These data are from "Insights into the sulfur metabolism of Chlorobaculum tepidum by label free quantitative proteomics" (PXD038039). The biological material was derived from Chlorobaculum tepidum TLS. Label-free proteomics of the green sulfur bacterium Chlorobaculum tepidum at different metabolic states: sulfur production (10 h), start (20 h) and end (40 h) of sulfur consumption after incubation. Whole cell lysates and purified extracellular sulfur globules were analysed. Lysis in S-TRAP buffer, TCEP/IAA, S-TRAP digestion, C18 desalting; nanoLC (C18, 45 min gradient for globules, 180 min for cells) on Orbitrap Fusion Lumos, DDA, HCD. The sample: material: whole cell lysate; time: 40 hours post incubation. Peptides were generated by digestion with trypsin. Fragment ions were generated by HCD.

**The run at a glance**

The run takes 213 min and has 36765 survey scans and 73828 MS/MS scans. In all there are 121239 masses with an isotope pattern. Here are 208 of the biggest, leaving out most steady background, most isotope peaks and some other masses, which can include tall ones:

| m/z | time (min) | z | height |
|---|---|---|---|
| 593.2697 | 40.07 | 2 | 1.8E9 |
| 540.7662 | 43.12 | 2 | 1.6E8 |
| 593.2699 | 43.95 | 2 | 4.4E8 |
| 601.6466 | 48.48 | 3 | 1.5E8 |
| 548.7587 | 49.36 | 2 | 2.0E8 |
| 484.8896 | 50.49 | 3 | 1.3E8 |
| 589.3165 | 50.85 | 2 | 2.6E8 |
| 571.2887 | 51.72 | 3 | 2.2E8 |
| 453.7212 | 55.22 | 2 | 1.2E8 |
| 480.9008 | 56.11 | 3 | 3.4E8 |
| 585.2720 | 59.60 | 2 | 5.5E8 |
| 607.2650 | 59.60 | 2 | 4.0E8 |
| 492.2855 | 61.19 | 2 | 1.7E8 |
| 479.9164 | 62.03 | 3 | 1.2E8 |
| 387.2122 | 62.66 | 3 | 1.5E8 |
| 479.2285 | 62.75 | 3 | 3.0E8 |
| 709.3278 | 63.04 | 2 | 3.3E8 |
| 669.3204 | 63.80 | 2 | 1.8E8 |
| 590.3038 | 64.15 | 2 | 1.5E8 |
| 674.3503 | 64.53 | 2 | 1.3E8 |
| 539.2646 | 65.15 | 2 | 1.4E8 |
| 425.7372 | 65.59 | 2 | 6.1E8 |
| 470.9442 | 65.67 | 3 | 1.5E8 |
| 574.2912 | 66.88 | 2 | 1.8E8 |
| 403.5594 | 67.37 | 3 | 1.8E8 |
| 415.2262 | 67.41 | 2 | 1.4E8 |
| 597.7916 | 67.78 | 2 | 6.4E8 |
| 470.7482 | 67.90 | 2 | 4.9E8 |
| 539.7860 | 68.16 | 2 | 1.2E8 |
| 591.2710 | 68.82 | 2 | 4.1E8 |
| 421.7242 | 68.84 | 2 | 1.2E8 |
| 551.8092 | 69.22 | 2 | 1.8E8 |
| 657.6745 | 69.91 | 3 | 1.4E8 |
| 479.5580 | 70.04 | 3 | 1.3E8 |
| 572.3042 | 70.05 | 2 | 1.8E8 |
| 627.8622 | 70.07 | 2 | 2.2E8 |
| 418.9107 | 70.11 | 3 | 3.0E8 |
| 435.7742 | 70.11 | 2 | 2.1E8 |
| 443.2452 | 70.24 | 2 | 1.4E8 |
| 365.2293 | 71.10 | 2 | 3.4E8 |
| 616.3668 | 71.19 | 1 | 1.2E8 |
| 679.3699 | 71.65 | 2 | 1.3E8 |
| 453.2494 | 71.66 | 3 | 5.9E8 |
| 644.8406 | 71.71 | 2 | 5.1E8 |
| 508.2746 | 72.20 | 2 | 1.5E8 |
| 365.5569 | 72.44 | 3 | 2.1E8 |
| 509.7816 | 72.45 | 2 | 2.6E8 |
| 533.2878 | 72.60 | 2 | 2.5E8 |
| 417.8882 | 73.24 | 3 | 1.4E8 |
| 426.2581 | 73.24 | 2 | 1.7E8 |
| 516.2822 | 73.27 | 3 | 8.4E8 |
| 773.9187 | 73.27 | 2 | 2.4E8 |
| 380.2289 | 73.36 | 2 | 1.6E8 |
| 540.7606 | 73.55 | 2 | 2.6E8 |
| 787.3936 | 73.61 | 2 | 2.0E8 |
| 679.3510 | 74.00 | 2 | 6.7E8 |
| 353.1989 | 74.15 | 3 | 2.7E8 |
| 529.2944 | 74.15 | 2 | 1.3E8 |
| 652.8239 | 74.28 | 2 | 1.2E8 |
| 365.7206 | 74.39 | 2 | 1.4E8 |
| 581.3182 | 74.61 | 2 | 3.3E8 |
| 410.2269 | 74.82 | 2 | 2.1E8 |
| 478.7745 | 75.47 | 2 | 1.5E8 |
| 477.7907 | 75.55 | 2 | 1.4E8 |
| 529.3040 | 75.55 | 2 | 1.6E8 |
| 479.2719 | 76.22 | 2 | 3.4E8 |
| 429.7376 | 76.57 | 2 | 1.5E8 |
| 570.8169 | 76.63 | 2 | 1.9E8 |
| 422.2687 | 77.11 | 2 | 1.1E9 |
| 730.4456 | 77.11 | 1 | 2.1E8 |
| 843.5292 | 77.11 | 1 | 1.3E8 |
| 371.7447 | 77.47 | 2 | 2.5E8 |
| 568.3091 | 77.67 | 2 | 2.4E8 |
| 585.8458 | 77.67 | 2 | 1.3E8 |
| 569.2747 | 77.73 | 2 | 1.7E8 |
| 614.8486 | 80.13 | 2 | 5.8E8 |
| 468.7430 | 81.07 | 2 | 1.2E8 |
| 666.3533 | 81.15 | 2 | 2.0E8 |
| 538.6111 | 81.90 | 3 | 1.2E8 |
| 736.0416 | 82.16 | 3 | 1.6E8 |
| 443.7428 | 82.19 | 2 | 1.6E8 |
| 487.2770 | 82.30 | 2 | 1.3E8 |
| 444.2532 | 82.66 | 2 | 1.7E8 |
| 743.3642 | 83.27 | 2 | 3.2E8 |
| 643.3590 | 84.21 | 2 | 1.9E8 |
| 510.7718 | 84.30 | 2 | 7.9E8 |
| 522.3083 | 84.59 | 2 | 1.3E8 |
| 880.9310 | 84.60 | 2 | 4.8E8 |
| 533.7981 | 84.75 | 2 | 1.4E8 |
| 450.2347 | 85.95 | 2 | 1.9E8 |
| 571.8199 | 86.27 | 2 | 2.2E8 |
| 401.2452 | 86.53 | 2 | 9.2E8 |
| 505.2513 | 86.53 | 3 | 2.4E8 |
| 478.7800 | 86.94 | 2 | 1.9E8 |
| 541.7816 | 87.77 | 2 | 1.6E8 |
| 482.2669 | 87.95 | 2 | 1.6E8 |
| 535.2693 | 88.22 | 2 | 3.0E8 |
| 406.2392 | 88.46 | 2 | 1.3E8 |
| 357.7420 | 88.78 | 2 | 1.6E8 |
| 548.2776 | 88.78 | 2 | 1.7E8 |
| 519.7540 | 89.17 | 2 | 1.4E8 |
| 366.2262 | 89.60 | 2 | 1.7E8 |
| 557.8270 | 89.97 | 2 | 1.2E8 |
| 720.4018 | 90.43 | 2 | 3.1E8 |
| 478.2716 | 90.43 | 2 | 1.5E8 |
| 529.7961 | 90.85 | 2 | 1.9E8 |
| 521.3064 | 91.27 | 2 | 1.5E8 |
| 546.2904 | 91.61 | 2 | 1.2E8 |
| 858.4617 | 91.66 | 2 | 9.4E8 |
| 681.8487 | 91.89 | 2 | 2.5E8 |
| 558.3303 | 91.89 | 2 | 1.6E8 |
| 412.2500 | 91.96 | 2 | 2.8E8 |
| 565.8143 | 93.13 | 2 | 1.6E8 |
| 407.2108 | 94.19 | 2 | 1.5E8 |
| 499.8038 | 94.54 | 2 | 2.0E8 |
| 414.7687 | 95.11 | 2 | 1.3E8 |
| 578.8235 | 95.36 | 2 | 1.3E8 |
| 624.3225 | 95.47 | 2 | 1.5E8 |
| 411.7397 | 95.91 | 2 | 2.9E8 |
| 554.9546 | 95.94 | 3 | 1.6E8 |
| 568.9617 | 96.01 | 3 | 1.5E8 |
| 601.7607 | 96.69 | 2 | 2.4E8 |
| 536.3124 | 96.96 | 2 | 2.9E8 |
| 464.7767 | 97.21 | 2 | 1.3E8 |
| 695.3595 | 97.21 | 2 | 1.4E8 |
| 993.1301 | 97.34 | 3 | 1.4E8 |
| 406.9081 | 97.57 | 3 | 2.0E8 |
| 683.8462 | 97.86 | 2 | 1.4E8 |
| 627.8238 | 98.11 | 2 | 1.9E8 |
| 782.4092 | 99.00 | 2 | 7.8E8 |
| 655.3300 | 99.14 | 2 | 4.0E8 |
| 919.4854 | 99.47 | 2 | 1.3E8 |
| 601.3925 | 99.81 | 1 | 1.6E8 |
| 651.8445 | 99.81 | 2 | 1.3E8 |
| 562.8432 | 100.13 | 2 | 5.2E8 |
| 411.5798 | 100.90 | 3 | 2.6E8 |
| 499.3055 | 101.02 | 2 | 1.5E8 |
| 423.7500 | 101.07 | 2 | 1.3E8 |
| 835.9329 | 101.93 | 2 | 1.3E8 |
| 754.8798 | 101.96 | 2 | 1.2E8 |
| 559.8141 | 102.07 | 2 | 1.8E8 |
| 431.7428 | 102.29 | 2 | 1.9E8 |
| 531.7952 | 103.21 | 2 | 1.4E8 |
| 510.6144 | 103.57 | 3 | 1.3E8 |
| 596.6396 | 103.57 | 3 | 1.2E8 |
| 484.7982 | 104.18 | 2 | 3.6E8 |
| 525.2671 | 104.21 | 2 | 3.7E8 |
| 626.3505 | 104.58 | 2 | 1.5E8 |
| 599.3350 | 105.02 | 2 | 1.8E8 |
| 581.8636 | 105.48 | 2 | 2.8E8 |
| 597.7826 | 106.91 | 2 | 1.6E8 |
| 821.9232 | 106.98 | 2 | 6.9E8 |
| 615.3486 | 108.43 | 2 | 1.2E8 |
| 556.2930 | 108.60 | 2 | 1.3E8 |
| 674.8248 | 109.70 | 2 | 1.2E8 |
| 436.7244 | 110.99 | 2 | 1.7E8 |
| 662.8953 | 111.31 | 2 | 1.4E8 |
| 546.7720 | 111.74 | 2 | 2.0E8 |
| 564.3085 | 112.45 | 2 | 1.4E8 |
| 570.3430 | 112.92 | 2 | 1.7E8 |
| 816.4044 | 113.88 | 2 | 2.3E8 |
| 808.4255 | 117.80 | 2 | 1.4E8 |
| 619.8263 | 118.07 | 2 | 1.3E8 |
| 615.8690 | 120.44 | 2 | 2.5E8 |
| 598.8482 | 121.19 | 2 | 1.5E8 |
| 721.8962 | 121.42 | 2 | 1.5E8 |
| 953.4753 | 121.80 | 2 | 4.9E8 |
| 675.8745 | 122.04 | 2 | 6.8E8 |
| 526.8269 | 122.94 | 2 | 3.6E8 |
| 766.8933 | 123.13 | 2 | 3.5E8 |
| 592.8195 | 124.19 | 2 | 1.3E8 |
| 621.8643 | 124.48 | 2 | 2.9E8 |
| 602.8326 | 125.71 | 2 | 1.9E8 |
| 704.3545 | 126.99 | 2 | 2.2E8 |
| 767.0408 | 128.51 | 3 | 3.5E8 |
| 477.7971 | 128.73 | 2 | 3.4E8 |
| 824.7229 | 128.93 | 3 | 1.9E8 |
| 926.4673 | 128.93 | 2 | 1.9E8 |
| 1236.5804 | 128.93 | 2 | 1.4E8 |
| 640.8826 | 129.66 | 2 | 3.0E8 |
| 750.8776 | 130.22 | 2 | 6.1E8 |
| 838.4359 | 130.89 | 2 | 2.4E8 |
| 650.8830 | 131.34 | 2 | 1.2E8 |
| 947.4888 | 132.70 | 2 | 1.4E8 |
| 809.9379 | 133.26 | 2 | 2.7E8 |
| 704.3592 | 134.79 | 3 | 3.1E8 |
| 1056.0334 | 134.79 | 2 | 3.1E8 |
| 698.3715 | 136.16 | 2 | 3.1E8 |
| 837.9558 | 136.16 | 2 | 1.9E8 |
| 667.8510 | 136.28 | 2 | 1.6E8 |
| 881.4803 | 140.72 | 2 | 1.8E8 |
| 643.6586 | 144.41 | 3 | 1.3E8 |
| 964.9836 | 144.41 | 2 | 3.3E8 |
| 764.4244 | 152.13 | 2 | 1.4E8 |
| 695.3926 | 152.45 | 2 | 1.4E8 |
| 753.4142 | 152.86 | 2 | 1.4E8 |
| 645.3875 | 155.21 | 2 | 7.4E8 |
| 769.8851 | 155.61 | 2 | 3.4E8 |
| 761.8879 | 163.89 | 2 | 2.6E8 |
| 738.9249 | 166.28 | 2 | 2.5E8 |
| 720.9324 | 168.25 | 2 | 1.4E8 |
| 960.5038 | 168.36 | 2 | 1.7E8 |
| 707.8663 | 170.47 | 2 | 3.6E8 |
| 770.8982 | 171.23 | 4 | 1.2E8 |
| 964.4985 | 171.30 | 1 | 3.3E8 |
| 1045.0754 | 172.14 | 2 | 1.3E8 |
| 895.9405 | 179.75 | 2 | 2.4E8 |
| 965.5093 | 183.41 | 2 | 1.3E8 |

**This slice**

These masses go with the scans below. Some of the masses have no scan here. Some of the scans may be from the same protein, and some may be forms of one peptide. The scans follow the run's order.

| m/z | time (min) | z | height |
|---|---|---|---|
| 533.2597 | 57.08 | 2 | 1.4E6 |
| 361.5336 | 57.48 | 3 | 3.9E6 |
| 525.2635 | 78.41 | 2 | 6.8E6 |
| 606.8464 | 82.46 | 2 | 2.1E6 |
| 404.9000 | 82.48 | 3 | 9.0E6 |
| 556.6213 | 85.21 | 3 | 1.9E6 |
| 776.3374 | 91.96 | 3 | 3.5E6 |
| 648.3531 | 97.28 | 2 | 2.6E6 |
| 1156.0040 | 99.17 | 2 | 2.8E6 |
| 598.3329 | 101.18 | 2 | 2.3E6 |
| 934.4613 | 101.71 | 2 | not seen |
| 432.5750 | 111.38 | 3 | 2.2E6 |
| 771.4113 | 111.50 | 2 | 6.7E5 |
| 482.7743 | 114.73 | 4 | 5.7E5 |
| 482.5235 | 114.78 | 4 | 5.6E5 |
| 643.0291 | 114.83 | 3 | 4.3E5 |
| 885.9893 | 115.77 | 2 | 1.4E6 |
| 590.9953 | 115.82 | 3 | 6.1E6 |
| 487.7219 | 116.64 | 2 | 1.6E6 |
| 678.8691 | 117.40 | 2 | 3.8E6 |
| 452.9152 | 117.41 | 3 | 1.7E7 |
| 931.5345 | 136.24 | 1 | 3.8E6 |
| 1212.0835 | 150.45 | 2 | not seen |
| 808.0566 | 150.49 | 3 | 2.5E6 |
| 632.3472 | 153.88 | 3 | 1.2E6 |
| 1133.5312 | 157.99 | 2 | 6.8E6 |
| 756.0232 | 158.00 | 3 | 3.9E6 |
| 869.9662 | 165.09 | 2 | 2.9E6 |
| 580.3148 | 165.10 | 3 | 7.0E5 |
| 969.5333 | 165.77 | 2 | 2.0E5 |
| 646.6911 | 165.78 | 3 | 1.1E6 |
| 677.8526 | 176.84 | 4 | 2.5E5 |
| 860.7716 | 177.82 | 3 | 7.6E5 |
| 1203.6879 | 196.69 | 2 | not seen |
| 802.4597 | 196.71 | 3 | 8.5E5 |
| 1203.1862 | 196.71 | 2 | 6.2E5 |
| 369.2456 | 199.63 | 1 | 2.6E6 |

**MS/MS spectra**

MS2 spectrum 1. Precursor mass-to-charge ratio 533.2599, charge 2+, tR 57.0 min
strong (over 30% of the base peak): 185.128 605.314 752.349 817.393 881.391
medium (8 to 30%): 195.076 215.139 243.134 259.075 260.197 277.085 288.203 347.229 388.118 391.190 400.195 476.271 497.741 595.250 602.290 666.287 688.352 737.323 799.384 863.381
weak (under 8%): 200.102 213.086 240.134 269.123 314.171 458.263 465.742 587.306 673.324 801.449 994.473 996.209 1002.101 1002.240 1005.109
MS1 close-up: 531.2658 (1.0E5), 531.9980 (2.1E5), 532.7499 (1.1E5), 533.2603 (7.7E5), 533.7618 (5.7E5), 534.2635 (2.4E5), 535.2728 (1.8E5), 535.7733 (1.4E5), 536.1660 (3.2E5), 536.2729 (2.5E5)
Top hit: ALEM(ox)EESLK [secure, 99%]
Source protein: NADH-quinone oxidoreductase subunit D (nuoD, Q8KEC0)
Marked peaks:
185.128 → b2
215.139 → int(LE-CO)
243.134 → int(LE)
259.075 → int(EM(ox)-H2O)
260.197 → y2
277.085 → int(EM(ox))
314.171 → b3
347.229 → y3
458.263 → y4-H2O
465.742 → y8-CH4SO++
476.271 → y4
497.741 → y8++
587.306 → y5-H2O
605.314 → y5
688.352 → y6-CH4SO
752.349 → y6
817.393 → y7-CH4SO
863.381 → y7-H2O
881.391 → y7
994.473 → y8

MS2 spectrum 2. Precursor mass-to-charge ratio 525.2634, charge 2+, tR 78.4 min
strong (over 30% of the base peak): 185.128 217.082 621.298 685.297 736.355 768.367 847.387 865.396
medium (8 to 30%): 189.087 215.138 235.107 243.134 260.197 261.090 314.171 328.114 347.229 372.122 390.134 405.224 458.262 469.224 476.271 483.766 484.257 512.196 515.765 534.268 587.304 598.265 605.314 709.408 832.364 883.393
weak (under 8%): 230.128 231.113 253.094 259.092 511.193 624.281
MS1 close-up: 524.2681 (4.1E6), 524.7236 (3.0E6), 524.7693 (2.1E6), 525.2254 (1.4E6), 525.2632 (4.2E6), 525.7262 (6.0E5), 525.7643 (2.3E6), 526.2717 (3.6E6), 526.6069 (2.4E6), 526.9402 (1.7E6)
Against scan 1, the neutral mass is about 15.99 Da lighter. The peaks in common include that scan's b2, b3, y2, y3, y4 and y5. Moved by the same mass: scan 1's y6 to 736.355, y7 to 865.396.
Top hit: ALEMEESLK [secure, 99%]
Source protein: NADH-quinone oxidoreductase subunit D (nuoD, Q8KEC0)
Marked peaks:
185.128 → b2
189.087 → int(ES-CO)
215.138 → int(LE-CO)
217.082 → int(ES)
230.128 → y4-NH3++
243.134 → int(LE)
259.092 → int(EE)
260.197 → y2
261.090 → int(EM)
314.171 → b3
347.229 → y3
372.122 → int(EME-H2O)
390.134 → int(EME)
458.262 → y4-H2O
476.271 → y4
587.304 → y5-H2O
605.314 → y5
736.355 → y6
847.387 → y7-H2O
865.396 → y7

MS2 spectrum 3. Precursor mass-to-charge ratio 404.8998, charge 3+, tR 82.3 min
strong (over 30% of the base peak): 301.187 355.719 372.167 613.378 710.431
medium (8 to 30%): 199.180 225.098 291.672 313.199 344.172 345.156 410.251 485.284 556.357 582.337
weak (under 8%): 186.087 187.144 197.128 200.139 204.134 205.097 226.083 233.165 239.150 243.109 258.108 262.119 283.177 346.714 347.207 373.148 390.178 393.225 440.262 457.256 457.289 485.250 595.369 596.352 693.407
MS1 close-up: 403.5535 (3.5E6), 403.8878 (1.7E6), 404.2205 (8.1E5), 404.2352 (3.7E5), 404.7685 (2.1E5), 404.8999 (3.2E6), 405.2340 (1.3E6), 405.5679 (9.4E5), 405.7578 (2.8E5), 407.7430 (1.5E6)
Top hit: QGGFIPGVRPGK [secure, 99%]
Source protein: Protein translocase subunit SecY (secY, Q8KAJ1)
Marked peaks:
186.087 → b2
204.134 → y2
205.097 → int(GF)
225.098 → b3-H2O
226.083 → b3-NH3
243.109 → b3
262.119 → int(GGF)
283.177 → y3-H2O
301.187 → y3
313.199 → int(GVR)
347.207 → y7-NH3++
355.719 → y7++
372.167 → b4-H2O
373.148 → b4-NH3
390.178 → b4
410.251 → int(PGVR)
440.262 → y4-NH3
457.289 → y4
485.250 → b5-H2O
556.357 → y5
596.352 → y6-NH3
613.378 → y6
693.407 → y7-NH3
710.431 → y7

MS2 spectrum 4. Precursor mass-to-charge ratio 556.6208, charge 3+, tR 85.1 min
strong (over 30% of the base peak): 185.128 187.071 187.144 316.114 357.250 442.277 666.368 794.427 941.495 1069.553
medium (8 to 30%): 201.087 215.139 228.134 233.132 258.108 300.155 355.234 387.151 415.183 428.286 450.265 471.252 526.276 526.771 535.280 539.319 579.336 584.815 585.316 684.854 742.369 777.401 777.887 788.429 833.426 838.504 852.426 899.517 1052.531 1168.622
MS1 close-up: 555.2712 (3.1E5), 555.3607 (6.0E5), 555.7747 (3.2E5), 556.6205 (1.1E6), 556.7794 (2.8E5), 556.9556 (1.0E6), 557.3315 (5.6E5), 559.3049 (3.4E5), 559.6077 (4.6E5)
Top hit: IADAEVQFQSHPGIR [secure, 99%]
Source protein: Uncharacterized protein (CT1866, Q8KBC3)
Marked peaks:
185.128 → b2
187.071 → int(AD)
201.087 → int(AE)
228.134 → int(VQ)
258.108 → int(ADA)
300.155 → b3
316.114 → int(DAE)
387.151 → int(ADAE)
415.183 → int(DAEV)
442.277 → y4
471.252 → y8++
526.276 → y9-H2O++
526.771 → y9-NH3++
535.280 → y9++
579.336 → y5
584.815 → y10++
585.316 → y10++ isotope
666.368 → y6
684.854 → y12++
742.369 → y13++
777.401 → y7-NH3
777.887 → y14++
794.427 → y7
941.495 → y8
1052.531 → y9-NH3
1069.553 → y9
1168.622 → y10

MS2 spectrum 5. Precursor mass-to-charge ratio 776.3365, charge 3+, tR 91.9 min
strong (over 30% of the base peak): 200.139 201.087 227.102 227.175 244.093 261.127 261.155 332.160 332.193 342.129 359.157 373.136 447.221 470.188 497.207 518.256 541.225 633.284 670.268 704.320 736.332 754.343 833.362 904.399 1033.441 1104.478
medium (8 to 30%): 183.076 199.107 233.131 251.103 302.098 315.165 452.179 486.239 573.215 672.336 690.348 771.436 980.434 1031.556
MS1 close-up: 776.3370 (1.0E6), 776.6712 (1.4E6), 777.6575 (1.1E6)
Top hit: YSVM(ox)LGSPEDQAEAEADADAKN [secure, 99%]
Source protein: Small ribosomal subunit protein bS6 (rpsF, Q8KAM1)
Marked peaks:
183.076 → int(AE-H2O)
199.107 → int(PE-CO)
200.139 → int(AK)
201.087 → int(AE)
227.102 → int(PE)
233.131 → int(M(ox)L-CO)
244.093 → int(DQ)
251.103 → b2
261.127 → int(M(ox)L)
261.155 → y2
302.098 → int(DAD)
315.165 → y3-NH3
332.160 → b3-H2O
332.193 → y3
342.129 → int(PED)
373.136 → int(EDQ)
447.221 → y4
470.188 → int(PEDQ)
497.207 → b4
518.256 → y5
541.225 → int(PEDQA)
633.284 → y6
670.268 → int(PEDQAE)
690.348 → b7-CH4SO
704.320 → y7
736.332 → b7-H2O
754.343 → b7
833.362 → y8
904.399 → y9
980.434 → b9
1033.441 → y10
1104.478 → y11

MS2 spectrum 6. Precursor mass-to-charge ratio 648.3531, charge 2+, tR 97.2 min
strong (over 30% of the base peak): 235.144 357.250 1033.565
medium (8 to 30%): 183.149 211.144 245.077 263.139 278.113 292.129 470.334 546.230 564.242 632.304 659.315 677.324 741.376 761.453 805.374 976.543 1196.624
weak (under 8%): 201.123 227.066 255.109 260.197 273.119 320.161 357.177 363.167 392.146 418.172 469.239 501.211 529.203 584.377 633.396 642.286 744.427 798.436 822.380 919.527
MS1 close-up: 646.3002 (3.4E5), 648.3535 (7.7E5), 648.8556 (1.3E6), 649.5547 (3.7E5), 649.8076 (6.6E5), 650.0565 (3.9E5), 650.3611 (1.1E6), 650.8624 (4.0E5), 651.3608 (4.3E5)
Top hit: VYGGGTQYIPIK [secure, 99%]
Source protein: Protein translocase subunit SecY (secY, Q8KAJ1)
Marked peaks:
183.149 → int(IP-CO)
211.144 → int(IP)
235.144 → a2
260.197 → y2
263.139 → b2
273.119 → int(GGGT)
278.113 → int(YGG)
292.129 → int(QY)
320.161 → b3
357.250 → y3
470.334 → y4
633.396 → y5
744.427 → y6-NH3
761.453 → y6
919.527 → y8
976.543 → y9
1033.565 → y10
1196.624 → y11

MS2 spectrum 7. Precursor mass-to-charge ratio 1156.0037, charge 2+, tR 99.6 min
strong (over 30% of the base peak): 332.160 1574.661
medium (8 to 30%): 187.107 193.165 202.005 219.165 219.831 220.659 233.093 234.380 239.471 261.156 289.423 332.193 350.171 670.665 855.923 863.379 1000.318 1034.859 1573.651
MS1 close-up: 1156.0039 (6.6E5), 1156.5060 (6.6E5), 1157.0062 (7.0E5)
Top hit: YSVMLGSPEDQAEAEADADAKN [uncertain, 60%]
Source protein: Small ribosomal subunit protein bS6 (rpsF, Q8KAM1), if the peptide is right
Marked peaks:
187.107 → int(SV)
233.093 → b2-H2O
261.156 → y2
332.160 → b3-H2O
332.193 → y3
350.171 → b3
1573.651 → y15
1574.661 → y15 isotope

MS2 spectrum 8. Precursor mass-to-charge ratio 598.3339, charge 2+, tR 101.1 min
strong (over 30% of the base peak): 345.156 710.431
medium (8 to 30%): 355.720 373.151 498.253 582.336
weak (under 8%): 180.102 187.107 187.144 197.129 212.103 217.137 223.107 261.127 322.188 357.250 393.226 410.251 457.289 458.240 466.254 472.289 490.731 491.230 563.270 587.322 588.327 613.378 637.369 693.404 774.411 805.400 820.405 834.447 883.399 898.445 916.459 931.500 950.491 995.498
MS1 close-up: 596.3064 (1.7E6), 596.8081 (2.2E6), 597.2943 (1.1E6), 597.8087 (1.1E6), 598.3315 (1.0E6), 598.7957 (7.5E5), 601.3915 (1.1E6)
Compared with scan 3, this peptide measures about 17.02 Da lighter. Shared peaks include scan 3's y4, y6, y7 and y7++. Shifted by that mass: that scan's b4 to 373.151.
Top hit: (pyro)-QGGFIPGVRPGK [probable, 90%]
Source protein: Protein translocase subunit SecY (secY, Q8KAJ1)
Marked peaks:
187.107 → y2-NH3
345.156 → a4
355.720 → y7++
373.151 → b4
410.251 → int(PGVR)
457.289 → y4
613.378 → y6
693.404 → y7-NH3
710.431 → y7

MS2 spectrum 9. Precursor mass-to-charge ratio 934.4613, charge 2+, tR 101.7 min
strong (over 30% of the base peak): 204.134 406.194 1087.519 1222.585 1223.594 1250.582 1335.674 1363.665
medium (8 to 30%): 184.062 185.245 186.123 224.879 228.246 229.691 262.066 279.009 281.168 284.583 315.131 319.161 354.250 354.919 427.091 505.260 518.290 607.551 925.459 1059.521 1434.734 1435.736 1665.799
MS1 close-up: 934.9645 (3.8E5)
Top hit: AENPRGELGYYIVSDGK [probable, 90%]
Source protein: NADH-quinone oxidoreductase subunit D (nuoD, Q8KEC0)
Marked peaks:
186.123 → y2-H2O
204.134 → y2
315.131 → b3
319.161 → y3
406.194 → y4
505.260 → y5
925.459 → precursor-H2O++
1059.521 → a10
1087.519 → b10
1222.585 → a11
1223.594 → a11 isotope
1250.582 → b11
1335.674 → a12
1363.665 → b12

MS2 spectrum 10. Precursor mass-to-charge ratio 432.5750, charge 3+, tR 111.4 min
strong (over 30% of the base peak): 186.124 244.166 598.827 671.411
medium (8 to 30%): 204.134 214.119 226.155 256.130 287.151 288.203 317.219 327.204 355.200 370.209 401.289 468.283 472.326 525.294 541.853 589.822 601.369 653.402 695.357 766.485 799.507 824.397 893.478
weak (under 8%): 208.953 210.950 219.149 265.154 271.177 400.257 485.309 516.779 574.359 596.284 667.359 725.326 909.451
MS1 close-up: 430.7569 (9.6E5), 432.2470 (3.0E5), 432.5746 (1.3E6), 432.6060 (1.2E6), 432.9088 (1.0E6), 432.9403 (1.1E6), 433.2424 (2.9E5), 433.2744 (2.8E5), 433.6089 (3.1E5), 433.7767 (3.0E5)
Top hit: VFRYEEAILR [secure, 99%]
Source protein: Small ribosomal subunit protein bS6 (rpsF, Q8KAM1)
Marked peaks:
219.149 → a2
271.177 → y2-NH3
288.203 → y2
401.289 → y3
472.326 → y4
516.779 → y8-NH3++
525.294 → y8++
589.822 → y9-H2O++
596.284 → int(FRYE)
598.827 → y9++
601.369 → y5
667.359 → a5
695.357 → b5
824.397 → b6
893.478 → y7
Probable second peptide in the scan: NVIGIKPSAVLGK (3+), giving y2 204.134, b2 214.119, y3 317.219, b3 327.204, y6 574.359, y7 671.411, y8 799.507

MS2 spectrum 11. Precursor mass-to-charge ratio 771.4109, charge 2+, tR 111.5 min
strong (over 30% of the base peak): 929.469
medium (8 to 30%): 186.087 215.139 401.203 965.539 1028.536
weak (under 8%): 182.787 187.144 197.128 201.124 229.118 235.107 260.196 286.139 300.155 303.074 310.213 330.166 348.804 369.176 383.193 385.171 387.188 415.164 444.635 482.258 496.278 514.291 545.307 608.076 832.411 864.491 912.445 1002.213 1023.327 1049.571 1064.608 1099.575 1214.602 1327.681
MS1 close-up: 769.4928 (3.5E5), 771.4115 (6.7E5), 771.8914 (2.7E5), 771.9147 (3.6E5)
Top hit: ITLDAVPSAELQER [secure, 99%]
Source protein: Uncharacterized protein (CT1866, Q8KBC3)
Marked peaks:
187.144 → a2
197.128 → b2-H2O
201.124 → int(LD-CO)
215.139 → b2
229.118 → int(LD)
286.139 → int(DAV)
300.155 → int(LDA)
310.213 → b3-H2O
330.166 → int(TLD)
383.193 → int(DAVP)
385.171 → int(PSAE)
401.203 → int(TLDA)
496.278 → b5-H2O
514.291 → b5
545.307 → y4
832.411 → y7
912.445 → y8-NH3
929.469 → y8
1028.536 → y9
1099.575 → y10
1214.602 → y11
1327.681 → y12

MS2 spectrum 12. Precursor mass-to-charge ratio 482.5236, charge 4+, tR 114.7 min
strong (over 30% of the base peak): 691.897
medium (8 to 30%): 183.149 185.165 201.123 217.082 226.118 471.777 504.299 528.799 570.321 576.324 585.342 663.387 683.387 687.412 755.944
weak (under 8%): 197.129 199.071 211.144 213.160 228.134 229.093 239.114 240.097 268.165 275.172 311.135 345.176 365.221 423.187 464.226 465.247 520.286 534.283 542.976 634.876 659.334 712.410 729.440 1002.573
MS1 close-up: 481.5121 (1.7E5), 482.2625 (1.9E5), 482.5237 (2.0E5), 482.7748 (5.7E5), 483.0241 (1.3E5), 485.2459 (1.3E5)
Top hit: TVTDKGGVINNVLEVGRR [secure, 99%]
Source protein: Small ribosomal subunit protein bS6 (rpsF, Q8KAM1)
Marked peaks:
185.165 → int(VI-CO)
199.071 → int(TD-H2O)
201.123 → b2
213.160 → int(VI)
217.082 → int(TD)
228.134 → int(IN)
229.093 → int(NN)
345.176 → int(TDK)
365.221 → y6++
471.777 → y8++
504.299 → y14+++
520.286 → y9-NH3++
528.799 → y9++
576.324 → y16+++
585.342 → y10++
634.876 → y11++
659.334 → b7
663.387 → y12++
683.387 → y13-NH3++
691.897 → y13++
712.410 → y6-NH3
729.440 → y6
755.944 → y14++

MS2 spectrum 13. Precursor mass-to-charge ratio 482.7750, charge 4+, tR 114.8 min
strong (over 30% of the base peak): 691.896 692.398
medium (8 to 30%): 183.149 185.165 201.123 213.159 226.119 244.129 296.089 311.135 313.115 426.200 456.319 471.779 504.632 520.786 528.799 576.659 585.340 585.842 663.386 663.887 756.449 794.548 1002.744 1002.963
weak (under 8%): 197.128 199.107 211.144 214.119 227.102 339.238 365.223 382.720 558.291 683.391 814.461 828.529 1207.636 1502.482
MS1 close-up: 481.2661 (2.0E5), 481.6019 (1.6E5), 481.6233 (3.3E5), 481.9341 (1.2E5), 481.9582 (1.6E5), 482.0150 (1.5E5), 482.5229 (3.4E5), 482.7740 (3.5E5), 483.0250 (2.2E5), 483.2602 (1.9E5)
Top hit: TVTDKGGVINNVLEVGRR selected as M+1 [probable, 90%]
Source protein: Small ribosomal subunit protein bS6 (rpsF, Q8KAM1)
Marked peaks:
201.123 → b2
214.119 → int(GGV)
365.223 → y6++
471.779 → y8++
528.799 → y9++
585.340 → y10++
585.842 → y10++ isotope
663.386 → y12++
663.887 → y12++ isotope
683.391 → y13-NH3++
691.896 → y13++
692.398 → y13++ isotope

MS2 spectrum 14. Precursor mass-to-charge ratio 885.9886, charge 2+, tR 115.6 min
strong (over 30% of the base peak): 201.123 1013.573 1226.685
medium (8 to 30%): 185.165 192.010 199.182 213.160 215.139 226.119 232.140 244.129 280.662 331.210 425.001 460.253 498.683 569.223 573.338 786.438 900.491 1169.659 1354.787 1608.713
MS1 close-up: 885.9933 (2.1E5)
Top hit: TVTDKGGVINNVLEVGR [secure, 99%]
Source protein: Small ribosomal subunit protein bS6 (rpsF, Q8KAM1)
Marked peaks:
185.165 → int(VI-CO)
201.123 → b2
213.160 → int(VI)
232.140 → y2
244.129 → int(DK)
331.210 → y3
460.253 → y4
573.338 → y5
786.438 → y7
900.491 → y8
1013.573 → y9
1169.659 → y11
1226.685 → y12
1354.787 → y13

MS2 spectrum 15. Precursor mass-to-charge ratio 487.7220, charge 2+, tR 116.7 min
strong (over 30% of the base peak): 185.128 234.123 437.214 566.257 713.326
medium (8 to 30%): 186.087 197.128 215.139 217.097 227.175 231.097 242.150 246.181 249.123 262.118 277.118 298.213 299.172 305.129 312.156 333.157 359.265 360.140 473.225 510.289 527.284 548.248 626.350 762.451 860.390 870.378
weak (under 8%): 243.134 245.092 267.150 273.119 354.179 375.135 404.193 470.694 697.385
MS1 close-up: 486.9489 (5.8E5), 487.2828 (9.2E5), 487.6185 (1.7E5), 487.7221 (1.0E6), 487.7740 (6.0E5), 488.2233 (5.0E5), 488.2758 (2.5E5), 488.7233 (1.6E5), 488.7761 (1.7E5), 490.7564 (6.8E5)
Top hit: NFFEFDR [secure, 99%]
Source protein: Xanthine/uracil permease family protein (CT1493, Q8KCC9)
Marked peaks:
234.123 → a2
245.092 → b2-NH3
249.123 → int(FE-CO)
262.118 → b2
273.119 → y2-NH3
277.118 → int(FE)
437.214 → y3
548.248 → y4-H2O
566.257 → y4
713.326 → y5
860.390 → y6
Probable second peptide in the scan: KPVDSVAAFNAIVK (3+), giving y2 246.181, y3 359.265, b5 527.284, b6 626.350, b7 697.385, y7 762.451

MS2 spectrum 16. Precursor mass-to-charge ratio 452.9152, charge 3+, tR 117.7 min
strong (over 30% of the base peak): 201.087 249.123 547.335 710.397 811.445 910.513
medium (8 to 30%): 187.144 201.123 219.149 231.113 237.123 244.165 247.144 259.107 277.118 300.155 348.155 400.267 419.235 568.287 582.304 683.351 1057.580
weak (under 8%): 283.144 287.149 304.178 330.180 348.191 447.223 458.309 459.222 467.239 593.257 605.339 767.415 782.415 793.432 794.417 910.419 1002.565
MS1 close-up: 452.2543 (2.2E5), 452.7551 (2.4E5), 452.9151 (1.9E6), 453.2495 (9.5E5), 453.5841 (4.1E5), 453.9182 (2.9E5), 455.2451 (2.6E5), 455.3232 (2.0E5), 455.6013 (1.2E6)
Top hit: VAEFVTYFRPK [secure, 99%]
Source protein: NADH-quinone oxidoreductase subunit D (nuoD, Q8KEC0)
Marked peaks:
201.087 → int(AE)
201.123 → int(VT)
219.149 → int(FV-CO)
244.165 → y2
247.144 → int(FV)
249.123 → int(EF-CO)
259.107 → int(EF-H2O)
277.118 → int(EF)
300.155 → b3
304.178 → int(FR)
330.180 → int(FVT-H2O)
348.155 → int(AEF)
348.191 → int(FVT)
400.267 → y3
447.223 → b4
467.239 → int(YFR)
547.335 → y4
568.287 → int(TYFR)
710.397 → y5
793.432 → y6-H2O
794.417 → y6-NH3
811.445 → y6
910.513 → y7
1057.580 → y8

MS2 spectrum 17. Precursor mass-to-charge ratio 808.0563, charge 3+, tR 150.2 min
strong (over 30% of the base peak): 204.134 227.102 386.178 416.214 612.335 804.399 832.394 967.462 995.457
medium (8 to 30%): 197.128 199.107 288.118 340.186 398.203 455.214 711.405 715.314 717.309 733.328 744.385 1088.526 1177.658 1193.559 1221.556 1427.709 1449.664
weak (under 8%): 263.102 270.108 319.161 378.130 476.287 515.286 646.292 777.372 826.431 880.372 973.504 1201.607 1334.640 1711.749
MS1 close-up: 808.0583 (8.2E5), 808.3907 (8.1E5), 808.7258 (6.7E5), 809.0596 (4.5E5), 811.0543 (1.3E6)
Top hit: RNDPYSVYPELDFDVPVPDGK [secure, 99%]
Source protein: NADH-quinone oxidoreductase subunit D (nuoD, Q8KEC0)
Marked peaks:
197.128 → int(VP)
199.107 → int(PE-CO)
204.134 → y2
227.102 → int(PE)
263.102 → int(DF)
270.108 → int(PDG)
319.161 → y3
340.186 → int(PEL)
378.130 → int(DFD)
386.178 → b3
398.203 → y4-H2O
416.214 → y4
455.214 → int(PELD)
515.286 → y5
612.335 → y6
646.292 → b5
711.405 → y7
715.314 → b6-H2O
717.309 → int(PELDFD)
733.328 → b6
804.399 → a7
826.431 → y8
832.394 → b7
967.462 → a8
973.504 → y9
995.457 → b8
1088.526 → y10
1193.559 → a10
1201.607 → y11
1221.556 → b10
1334.640 → b11
1427.709 → y13
1449.664 → b12
1711.749 → b14

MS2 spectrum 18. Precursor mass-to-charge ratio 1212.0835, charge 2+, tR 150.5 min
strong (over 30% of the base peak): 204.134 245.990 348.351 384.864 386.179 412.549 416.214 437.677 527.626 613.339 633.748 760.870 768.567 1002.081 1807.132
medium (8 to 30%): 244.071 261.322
Top hit: RNDPYSVYPELDFDVPVPDGK selected as M+1 [outside chance, 35%]
Source protein: NADH-quinone oxidoreductase subunit D (nuoD, Q8KEC0), if the peptide is right
Marked peaks:
204.134 → y2
386.179 → b3
416.214 → y4

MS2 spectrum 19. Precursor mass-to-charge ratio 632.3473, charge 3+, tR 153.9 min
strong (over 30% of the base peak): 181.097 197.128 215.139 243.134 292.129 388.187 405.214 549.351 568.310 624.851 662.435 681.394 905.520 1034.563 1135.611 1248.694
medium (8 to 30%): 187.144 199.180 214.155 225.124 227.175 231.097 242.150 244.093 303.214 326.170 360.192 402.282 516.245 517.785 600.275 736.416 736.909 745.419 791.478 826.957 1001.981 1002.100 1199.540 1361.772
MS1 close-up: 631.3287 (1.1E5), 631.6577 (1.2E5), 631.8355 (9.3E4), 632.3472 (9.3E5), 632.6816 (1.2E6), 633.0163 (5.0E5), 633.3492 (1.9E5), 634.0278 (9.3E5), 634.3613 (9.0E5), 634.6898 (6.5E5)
Top hit: ELYQLLTENEIFVKR [secure, 99%]
Source protein: NADH-quinone oxidoreductase subunit D (nuoD, Q8KEC0)
Marked peaks:
199.180 → int(LL-CO)
214.155 → int(QL-CO)
215.139 → a2
225.124 → b2-H2O
227.175 → int(LL)
231.097 → int(TE)
242.150 → int(QL)
243.134 → b2
244.093 → int(EN)
292.129 → int(YQ)
303.214 → y2
388.187 → b3-H2O
402.282 → y3
405.214 → int(LYQ)
516.245 → b4-H2O
517.785 → y8++
549.351 → y4
568.310 → y9++
624.851 → y10++
662.435 → y5
681.394 → y11++
736.416 → y12-H2O++
736.909 → y12-NH3++
745.419 → y12++
791.478 → y6
826.957 → y13++
905.520 → y7
1034.563 → y8
1135.611 → y9
1248.694 → y10
1361.772 → y11

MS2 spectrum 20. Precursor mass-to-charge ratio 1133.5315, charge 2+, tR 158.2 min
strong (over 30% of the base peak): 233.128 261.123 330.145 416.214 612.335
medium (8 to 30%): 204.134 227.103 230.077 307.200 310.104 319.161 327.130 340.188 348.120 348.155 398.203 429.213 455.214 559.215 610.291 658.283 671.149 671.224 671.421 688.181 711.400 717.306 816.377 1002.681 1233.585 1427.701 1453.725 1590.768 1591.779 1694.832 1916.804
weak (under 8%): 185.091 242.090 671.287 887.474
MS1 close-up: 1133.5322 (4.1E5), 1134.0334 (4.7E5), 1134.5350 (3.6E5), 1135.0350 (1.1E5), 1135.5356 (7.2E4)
Compared with scan 17, this peptide measures about 156.10 Da lighter. Recurring here: that scan's y2, y3, y4, y6, y7 and y13. Moved by the same mass: that scan's b3 to 230.077 (b2 here).
Top hit: NDPYSVYPELDFDVPVPDGK [probable, 90%]
Source protein: NADH-quinone oxidoreductase subunit D (nuoD, Q8KEC0)
Marked peaks:
204.134 → y2
227.103 → int(PE)
230.077 → b2
233.128 → int(PY-CO)
261.123 → int(PY)
310.104 → b3-NH3
319.161 → y3
327.130 → b3
330.145 → int(PYS-H2O)
340.188 → int(PEL)
348.155 → int(PYS)
398.203 → y4-H2O
416.214 → y4
455.214 → int(PELD)
559.215 → b5-H2O
610.291 → int(PYSVY)
612.335 → y6
658.283 → b6-H2O
711.400 → y7
717.306 → int(PELDFD)
1427.701 → y13
1590.768 → y14
1591.779 → y14 isotope

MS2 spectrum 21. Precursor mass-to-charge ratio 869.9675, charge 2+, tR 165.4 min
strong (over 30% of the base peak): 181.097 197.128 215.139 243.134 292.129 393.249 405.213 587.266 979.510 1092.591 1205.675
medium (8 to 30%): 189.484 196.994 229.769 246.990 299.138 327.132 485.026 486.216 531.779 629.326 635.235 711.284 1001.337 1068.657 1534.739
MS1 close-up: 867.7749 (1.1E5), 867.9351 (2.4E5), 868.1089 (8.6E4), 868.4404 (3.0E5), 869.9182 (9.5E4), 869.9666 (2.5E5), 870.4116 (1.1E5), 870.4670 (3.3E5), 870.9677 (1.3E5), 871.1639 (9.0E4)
Against scan 19, this peptide measures about 156.10 Da lighter. The peaks in common include scan 19's b2. Moved by the same mass: that scan's y4 to 393.249 (y3 here), y9 to 979.510 (y8 here), y10 to 1092.591 (y9 here), y11 to 1205.675 (y10 here).
Top hit: ELYQLLTENEIFVK [probable, 90%]
Source protein: NADH-quinone oxidoreductase subunit D (nuoD, Q8KEC0)
Marked peaks:
215.139 → a2
243.134 → b2
292.129 → int(YQ)
393.249 → y3
405.213 → int(LYQ)
486.216 → int(ENEI)
629.326 → b5-H2O
979.510 → y8
1092.591 → y9
1205.675 → y10

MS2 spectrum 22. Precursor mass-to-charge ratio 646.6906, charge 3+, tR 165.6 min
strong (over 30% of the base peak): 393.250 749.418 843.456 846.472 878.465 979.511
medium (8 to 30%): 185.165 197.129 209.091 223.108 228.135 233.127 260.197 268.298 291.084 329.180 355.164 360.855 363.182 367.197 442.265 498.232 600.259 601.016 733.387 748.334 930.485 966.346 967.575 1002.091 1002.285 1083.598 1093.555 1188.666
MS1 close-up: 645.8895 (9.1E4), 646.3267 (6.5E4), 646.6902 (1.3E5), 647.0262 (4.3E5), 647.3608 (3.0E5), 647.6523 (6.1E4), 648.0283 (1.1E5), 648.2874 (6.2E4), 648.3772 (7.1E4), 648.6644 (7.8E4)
Against scan 21, the neutral mass is about 199.13 Da heavier. Shared peaks include scan 21's y3 and y8. Shifted by that mass: that scan's b2 to 442.265 (b4 here).
Top hit: AKELYQLLTENEIFVK [secure, 99%]
Source protein: NADH-quinone oxidoreductase subunit D (nuoD, Q8KEC0)
Marked peaks:
197.129 → y3++
329.180 → b3
367.197 → b6++
393.250 → y3
442.265 → b4
733.387 → b6
749.418 → y6
846.472 → b7
878.465 → y7
979.511 → y8

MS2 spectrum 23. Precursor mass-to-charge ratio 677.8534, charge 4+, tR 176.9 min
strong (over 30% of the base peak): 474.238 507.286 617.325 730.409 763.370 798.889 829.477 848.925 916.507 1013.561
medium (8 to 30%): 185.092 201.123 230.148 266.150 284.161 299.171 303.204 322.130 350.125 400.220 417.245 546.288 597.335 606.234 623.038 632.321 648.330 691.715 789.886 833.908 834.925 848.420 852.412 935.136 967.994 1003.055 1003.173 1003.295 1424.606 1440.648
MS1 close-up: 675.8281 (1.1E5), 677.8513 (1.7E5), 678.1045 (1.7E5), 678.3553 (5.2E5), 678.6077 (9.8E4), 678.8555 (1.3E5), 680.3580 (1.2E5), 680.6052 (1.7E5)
Top hit: KTSIGYYAHIEFDAVPSVIAEIER [probable, 90%]
Source protein: Small ribosomal subunit protein bS6 (rpsF, Q8KAM1)
Marked peaks:
185.092 → int(PS)
201.123 → int(SI)
230.148 → b2
266.150 → int(VPS-H2O)
284.161 → int(VPS)
299.171 → b3-H2O
400.220 → y3-NH3
417.245 → y3
507.286 → y9++
546.288 → y4
617.325 → y5
632.321 → b11++
730.409 → y6
763.370 → b13++
789.886 → b14-H2O++
798.889 → b14++
829.477 → y7
848.420 → b15++
848.925 → b15++ isotope
916.507 → y8
1013.561 → y9

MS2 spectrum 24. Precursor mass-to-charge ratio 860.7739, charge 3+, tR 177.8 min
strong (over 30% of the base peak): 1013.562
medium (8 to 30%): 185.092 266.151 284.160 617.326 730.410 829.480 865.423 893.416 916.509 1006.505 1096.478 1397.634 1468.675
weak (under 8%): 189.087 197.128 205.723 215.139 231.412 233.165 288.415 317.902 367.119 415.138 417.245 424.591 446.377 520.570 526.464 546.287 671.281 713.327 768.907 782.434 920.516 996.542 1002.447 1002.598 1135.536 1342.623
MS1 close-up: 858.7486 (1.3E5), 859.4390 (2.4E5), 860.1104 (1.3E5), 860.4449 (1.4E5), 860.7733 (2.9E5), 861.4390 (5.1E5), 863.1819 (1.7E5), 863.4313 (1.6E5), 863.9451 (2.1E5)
Relative to scan 23, the neutral mass is about 128.08 Da lighter. Recurring here: that scan's y3, y4, y5, y6, y7, y8 and y9.
Top hit: TSIGYYAHIEFDAVPSVIAEIER [secure, 99%]
Source protein: Small ribosomal subunit protein bS6 (rpsF, Q8KAM1)
Marked peaks:
185.092 → int(PS)
189.087 → b2
197.128 → int(VP)
284.160 → b3-H2O
417.245 → y3
546.287 → y4
617.326 → y5
730.410 → y6
829.480 → y7
865.423 → a8
893.416 → b8
916.509 → y8
996.542 → y9-NH3
1006.505 → b9
1013.562 → y9
1135.536 → b10
1397.634 → b12
1468.675 → b13

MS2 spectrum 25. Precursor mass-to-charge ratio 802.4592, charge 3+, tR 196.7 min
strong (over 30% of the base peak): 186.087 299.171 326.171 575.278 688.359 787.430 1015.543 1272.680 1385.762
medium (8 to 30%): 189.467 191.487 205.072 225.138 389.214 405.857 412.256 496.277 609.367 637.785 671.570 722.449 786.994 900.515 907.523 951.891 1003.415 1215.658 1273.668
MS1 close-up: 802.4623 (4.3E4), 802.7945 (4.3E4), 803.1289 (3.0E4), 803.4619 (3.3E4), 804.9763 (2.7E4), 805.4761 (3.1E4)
Top hit: GQLIPDLVAIIGSIDIVLGEVDR [secure, 99%]
Source protein: NADH-quinone oxidoreductase subunit D (nuoD, Q8KEC0)
Marked peaks:
186.087 → b2
299.171 → b3
326.171 → int(IPD)
389.214 → y3
412.256 → b4
496.277 → int(PDLVA)
575.278 → y5
688.359 → y6
787.430 → y7
900.515 → y8
907.523 → b9
1015.543 → y9
1215.658 → y11
1272.680 → y12
1385.762 → y13

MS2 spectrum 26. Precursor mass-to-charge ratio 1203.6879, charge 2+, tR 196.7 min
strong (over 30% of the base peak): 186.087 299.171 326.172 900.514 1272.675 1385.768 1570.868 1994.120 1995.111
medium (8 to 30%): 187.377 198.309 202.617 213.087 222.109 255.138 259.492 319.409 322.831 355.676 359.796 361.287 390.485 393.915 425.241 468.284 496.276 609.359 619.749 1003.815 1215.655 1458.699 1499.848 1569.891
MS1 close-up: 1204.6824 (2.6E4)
Top hit: GQLIPDLVAIIGSIDIVLGEVDR selected as M+1 [probable, 90%]
Source protein: NADH-quinone oxidoreductase subunit D (nuoD, Q8KEC0)
Marked peaks:
186.087 → b2
213.087 → int(PD)
299.171 → b3
326.172 → int(IPD)
425.241 → int(PDLV)
496.276 → int(PDLVA)
609.359 → int(PDLVAI)
900.514 → y8
1215.655 → y11
1272.675 → y12
1385.768 → y13
1569.891 → y15
1994.120 → y19
1995.111 → y19 isotope

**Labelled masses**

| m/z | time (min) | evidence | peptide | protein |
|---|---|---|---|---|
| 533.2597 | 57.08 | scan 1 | ALEM(ox)EESLK | nuoD |
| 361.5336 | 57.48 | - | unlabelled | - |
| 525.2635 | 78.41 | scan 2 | ALEMEESLK | nuoD |
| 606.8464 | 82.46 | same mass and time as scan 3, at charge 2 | QGGFIPGVRPGK | secY |
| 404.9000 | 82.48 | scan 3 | QGGFIPGVRPGK | secY |
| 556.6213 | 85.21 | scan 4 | IADAEVQFQSHPGIR | Uncharacterized protein (Q8KBC3) |
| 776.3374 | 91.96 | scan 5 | YSVM(ox)LGSPEDQAEAEADADAKN | rpsF |
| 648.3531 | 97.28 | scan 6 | VYGGGTQYIPIK | secY |
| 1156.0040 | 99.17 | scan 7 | YSVMLGSPEDQAEAEADADAKN (uncertain) | rpsF, if the peptide is right |
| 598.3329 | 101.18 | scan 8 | (pyro)-QGGFIPGVRPGK | secY |
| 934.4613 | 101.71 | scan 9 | AENPRGELGYYIVSDGK | nuoD |
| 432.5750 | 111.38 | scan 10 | VFRYEEAILR | rpsF |
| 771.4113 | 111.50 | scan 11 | ITLDAVPSAELQER | Uncharacterized protein (Q8KBC3) |
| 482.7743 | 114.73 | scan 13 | TVTDKGGVINNVLEVGRR selected as M+1 | rpsF |
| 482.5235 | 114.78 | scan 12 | TVTDKGGVINNVLEVGRR | rpsF |
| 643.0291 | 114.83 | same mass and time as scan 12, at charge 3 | TVTDKGGVINNVLEVGRR | rpsF |
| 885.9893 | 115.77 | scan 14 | TVTDKGGVINNVLEVGR | rpsF |
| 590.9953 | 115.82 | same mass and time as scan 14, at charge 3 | TVTDKGGVINNVLEVGR | rpsF |
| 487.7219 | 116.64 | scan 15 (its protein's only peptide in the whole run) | NFFEFDR | Xanthine/uracil permease family protein (Q8KCC9) (rests on one peptide) |
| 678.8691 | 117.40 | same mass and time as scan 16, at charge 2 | VAEFVTYFRPK | nuoD |
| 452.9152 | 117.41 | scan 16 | VAEFVTYFRPK | nuoD |
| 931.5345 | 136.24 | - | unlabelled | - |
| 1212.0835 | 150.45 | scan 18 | RNDPYSVYPELDFDVPVPDGK selected as M+1 (only a guess) | nuoD, if the peptide is right |
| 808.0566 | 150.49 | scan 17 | RNDPYSVYPELDFDVPVPDGK | nuoD |
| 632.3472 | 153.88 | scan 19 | ELYQLLTENEIFVKR | nuoD |
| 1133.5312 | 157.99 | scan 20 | NDPYSVYPELDFDVPVPDGK | nuoD |
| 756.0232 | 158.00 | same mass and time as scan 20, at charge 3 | NDPYSVYPELDFDVPVPDGK | nuoD |
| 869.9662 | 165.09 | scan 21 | ELYQLLTENEIFVK | nuoD |
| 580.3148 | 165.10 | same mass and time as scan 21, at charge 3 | ELYQLLTENEIFVK | nuoD |
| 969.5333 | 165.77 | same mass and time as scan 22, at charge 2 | AKELYQLLTENEIFVK | nuoD |
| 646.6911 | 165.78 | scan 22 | AKELYQLLTENEIFVK | nuoD |
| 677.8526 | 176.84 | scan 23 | KTSIGYYAHIEFDAVPSVIAEIER | rpsF |
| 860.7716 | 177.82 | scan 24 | TSIGYYAHIEFDAVPSVIAEIER | rpsF |
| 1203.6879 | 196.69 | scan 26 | GQLIPDLVAIIGSIDIVLGEVDR selected as M+1 | nuoD |
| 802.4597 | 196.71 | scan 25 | GQLIPDLVAIIGSIDIVLGEVDR | nuoD |
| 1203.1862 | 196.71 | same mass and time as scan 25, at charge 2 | GQLIPDLVAIIGSIDIVLGEVDR | nuoD |
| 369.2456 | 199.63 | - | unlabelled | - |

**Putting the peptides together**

- Scans 1, 2, 9, 16, 17, 19, 20, 21, 22, 25 and 26: 9 peptides of NADH-quinone oxidoreductase subunit D (nuoD, Q8KEC0). These scans cover residues 197-224, 257-277, 292-300, 336-352 and 378-400 of its 400 residues. Scan 18 may belong here too.
- Scans 3, 6 and 8: 2 peptides of Protein translocase subunit SecY (secY, Q8KAJ1). These scans cover residues 255-266 and 344-355 of its 441 residues.
- Scans 4 and 11: 2 peptides of Uncharacterized protein (CT1866, Q8KBC3). These scans cover residues 70-83 and 180-194 of its 195 residues.
- Scans 5, 10, 12, 13, 14, 23 and 24: 6 peptides of Small ribosomal subunit protein bS6 (rpsF, Q8KAM1). These scans cover residues 32-49, 57-90 and 110-131 of its 131 residues. Scan 7 may belong here too.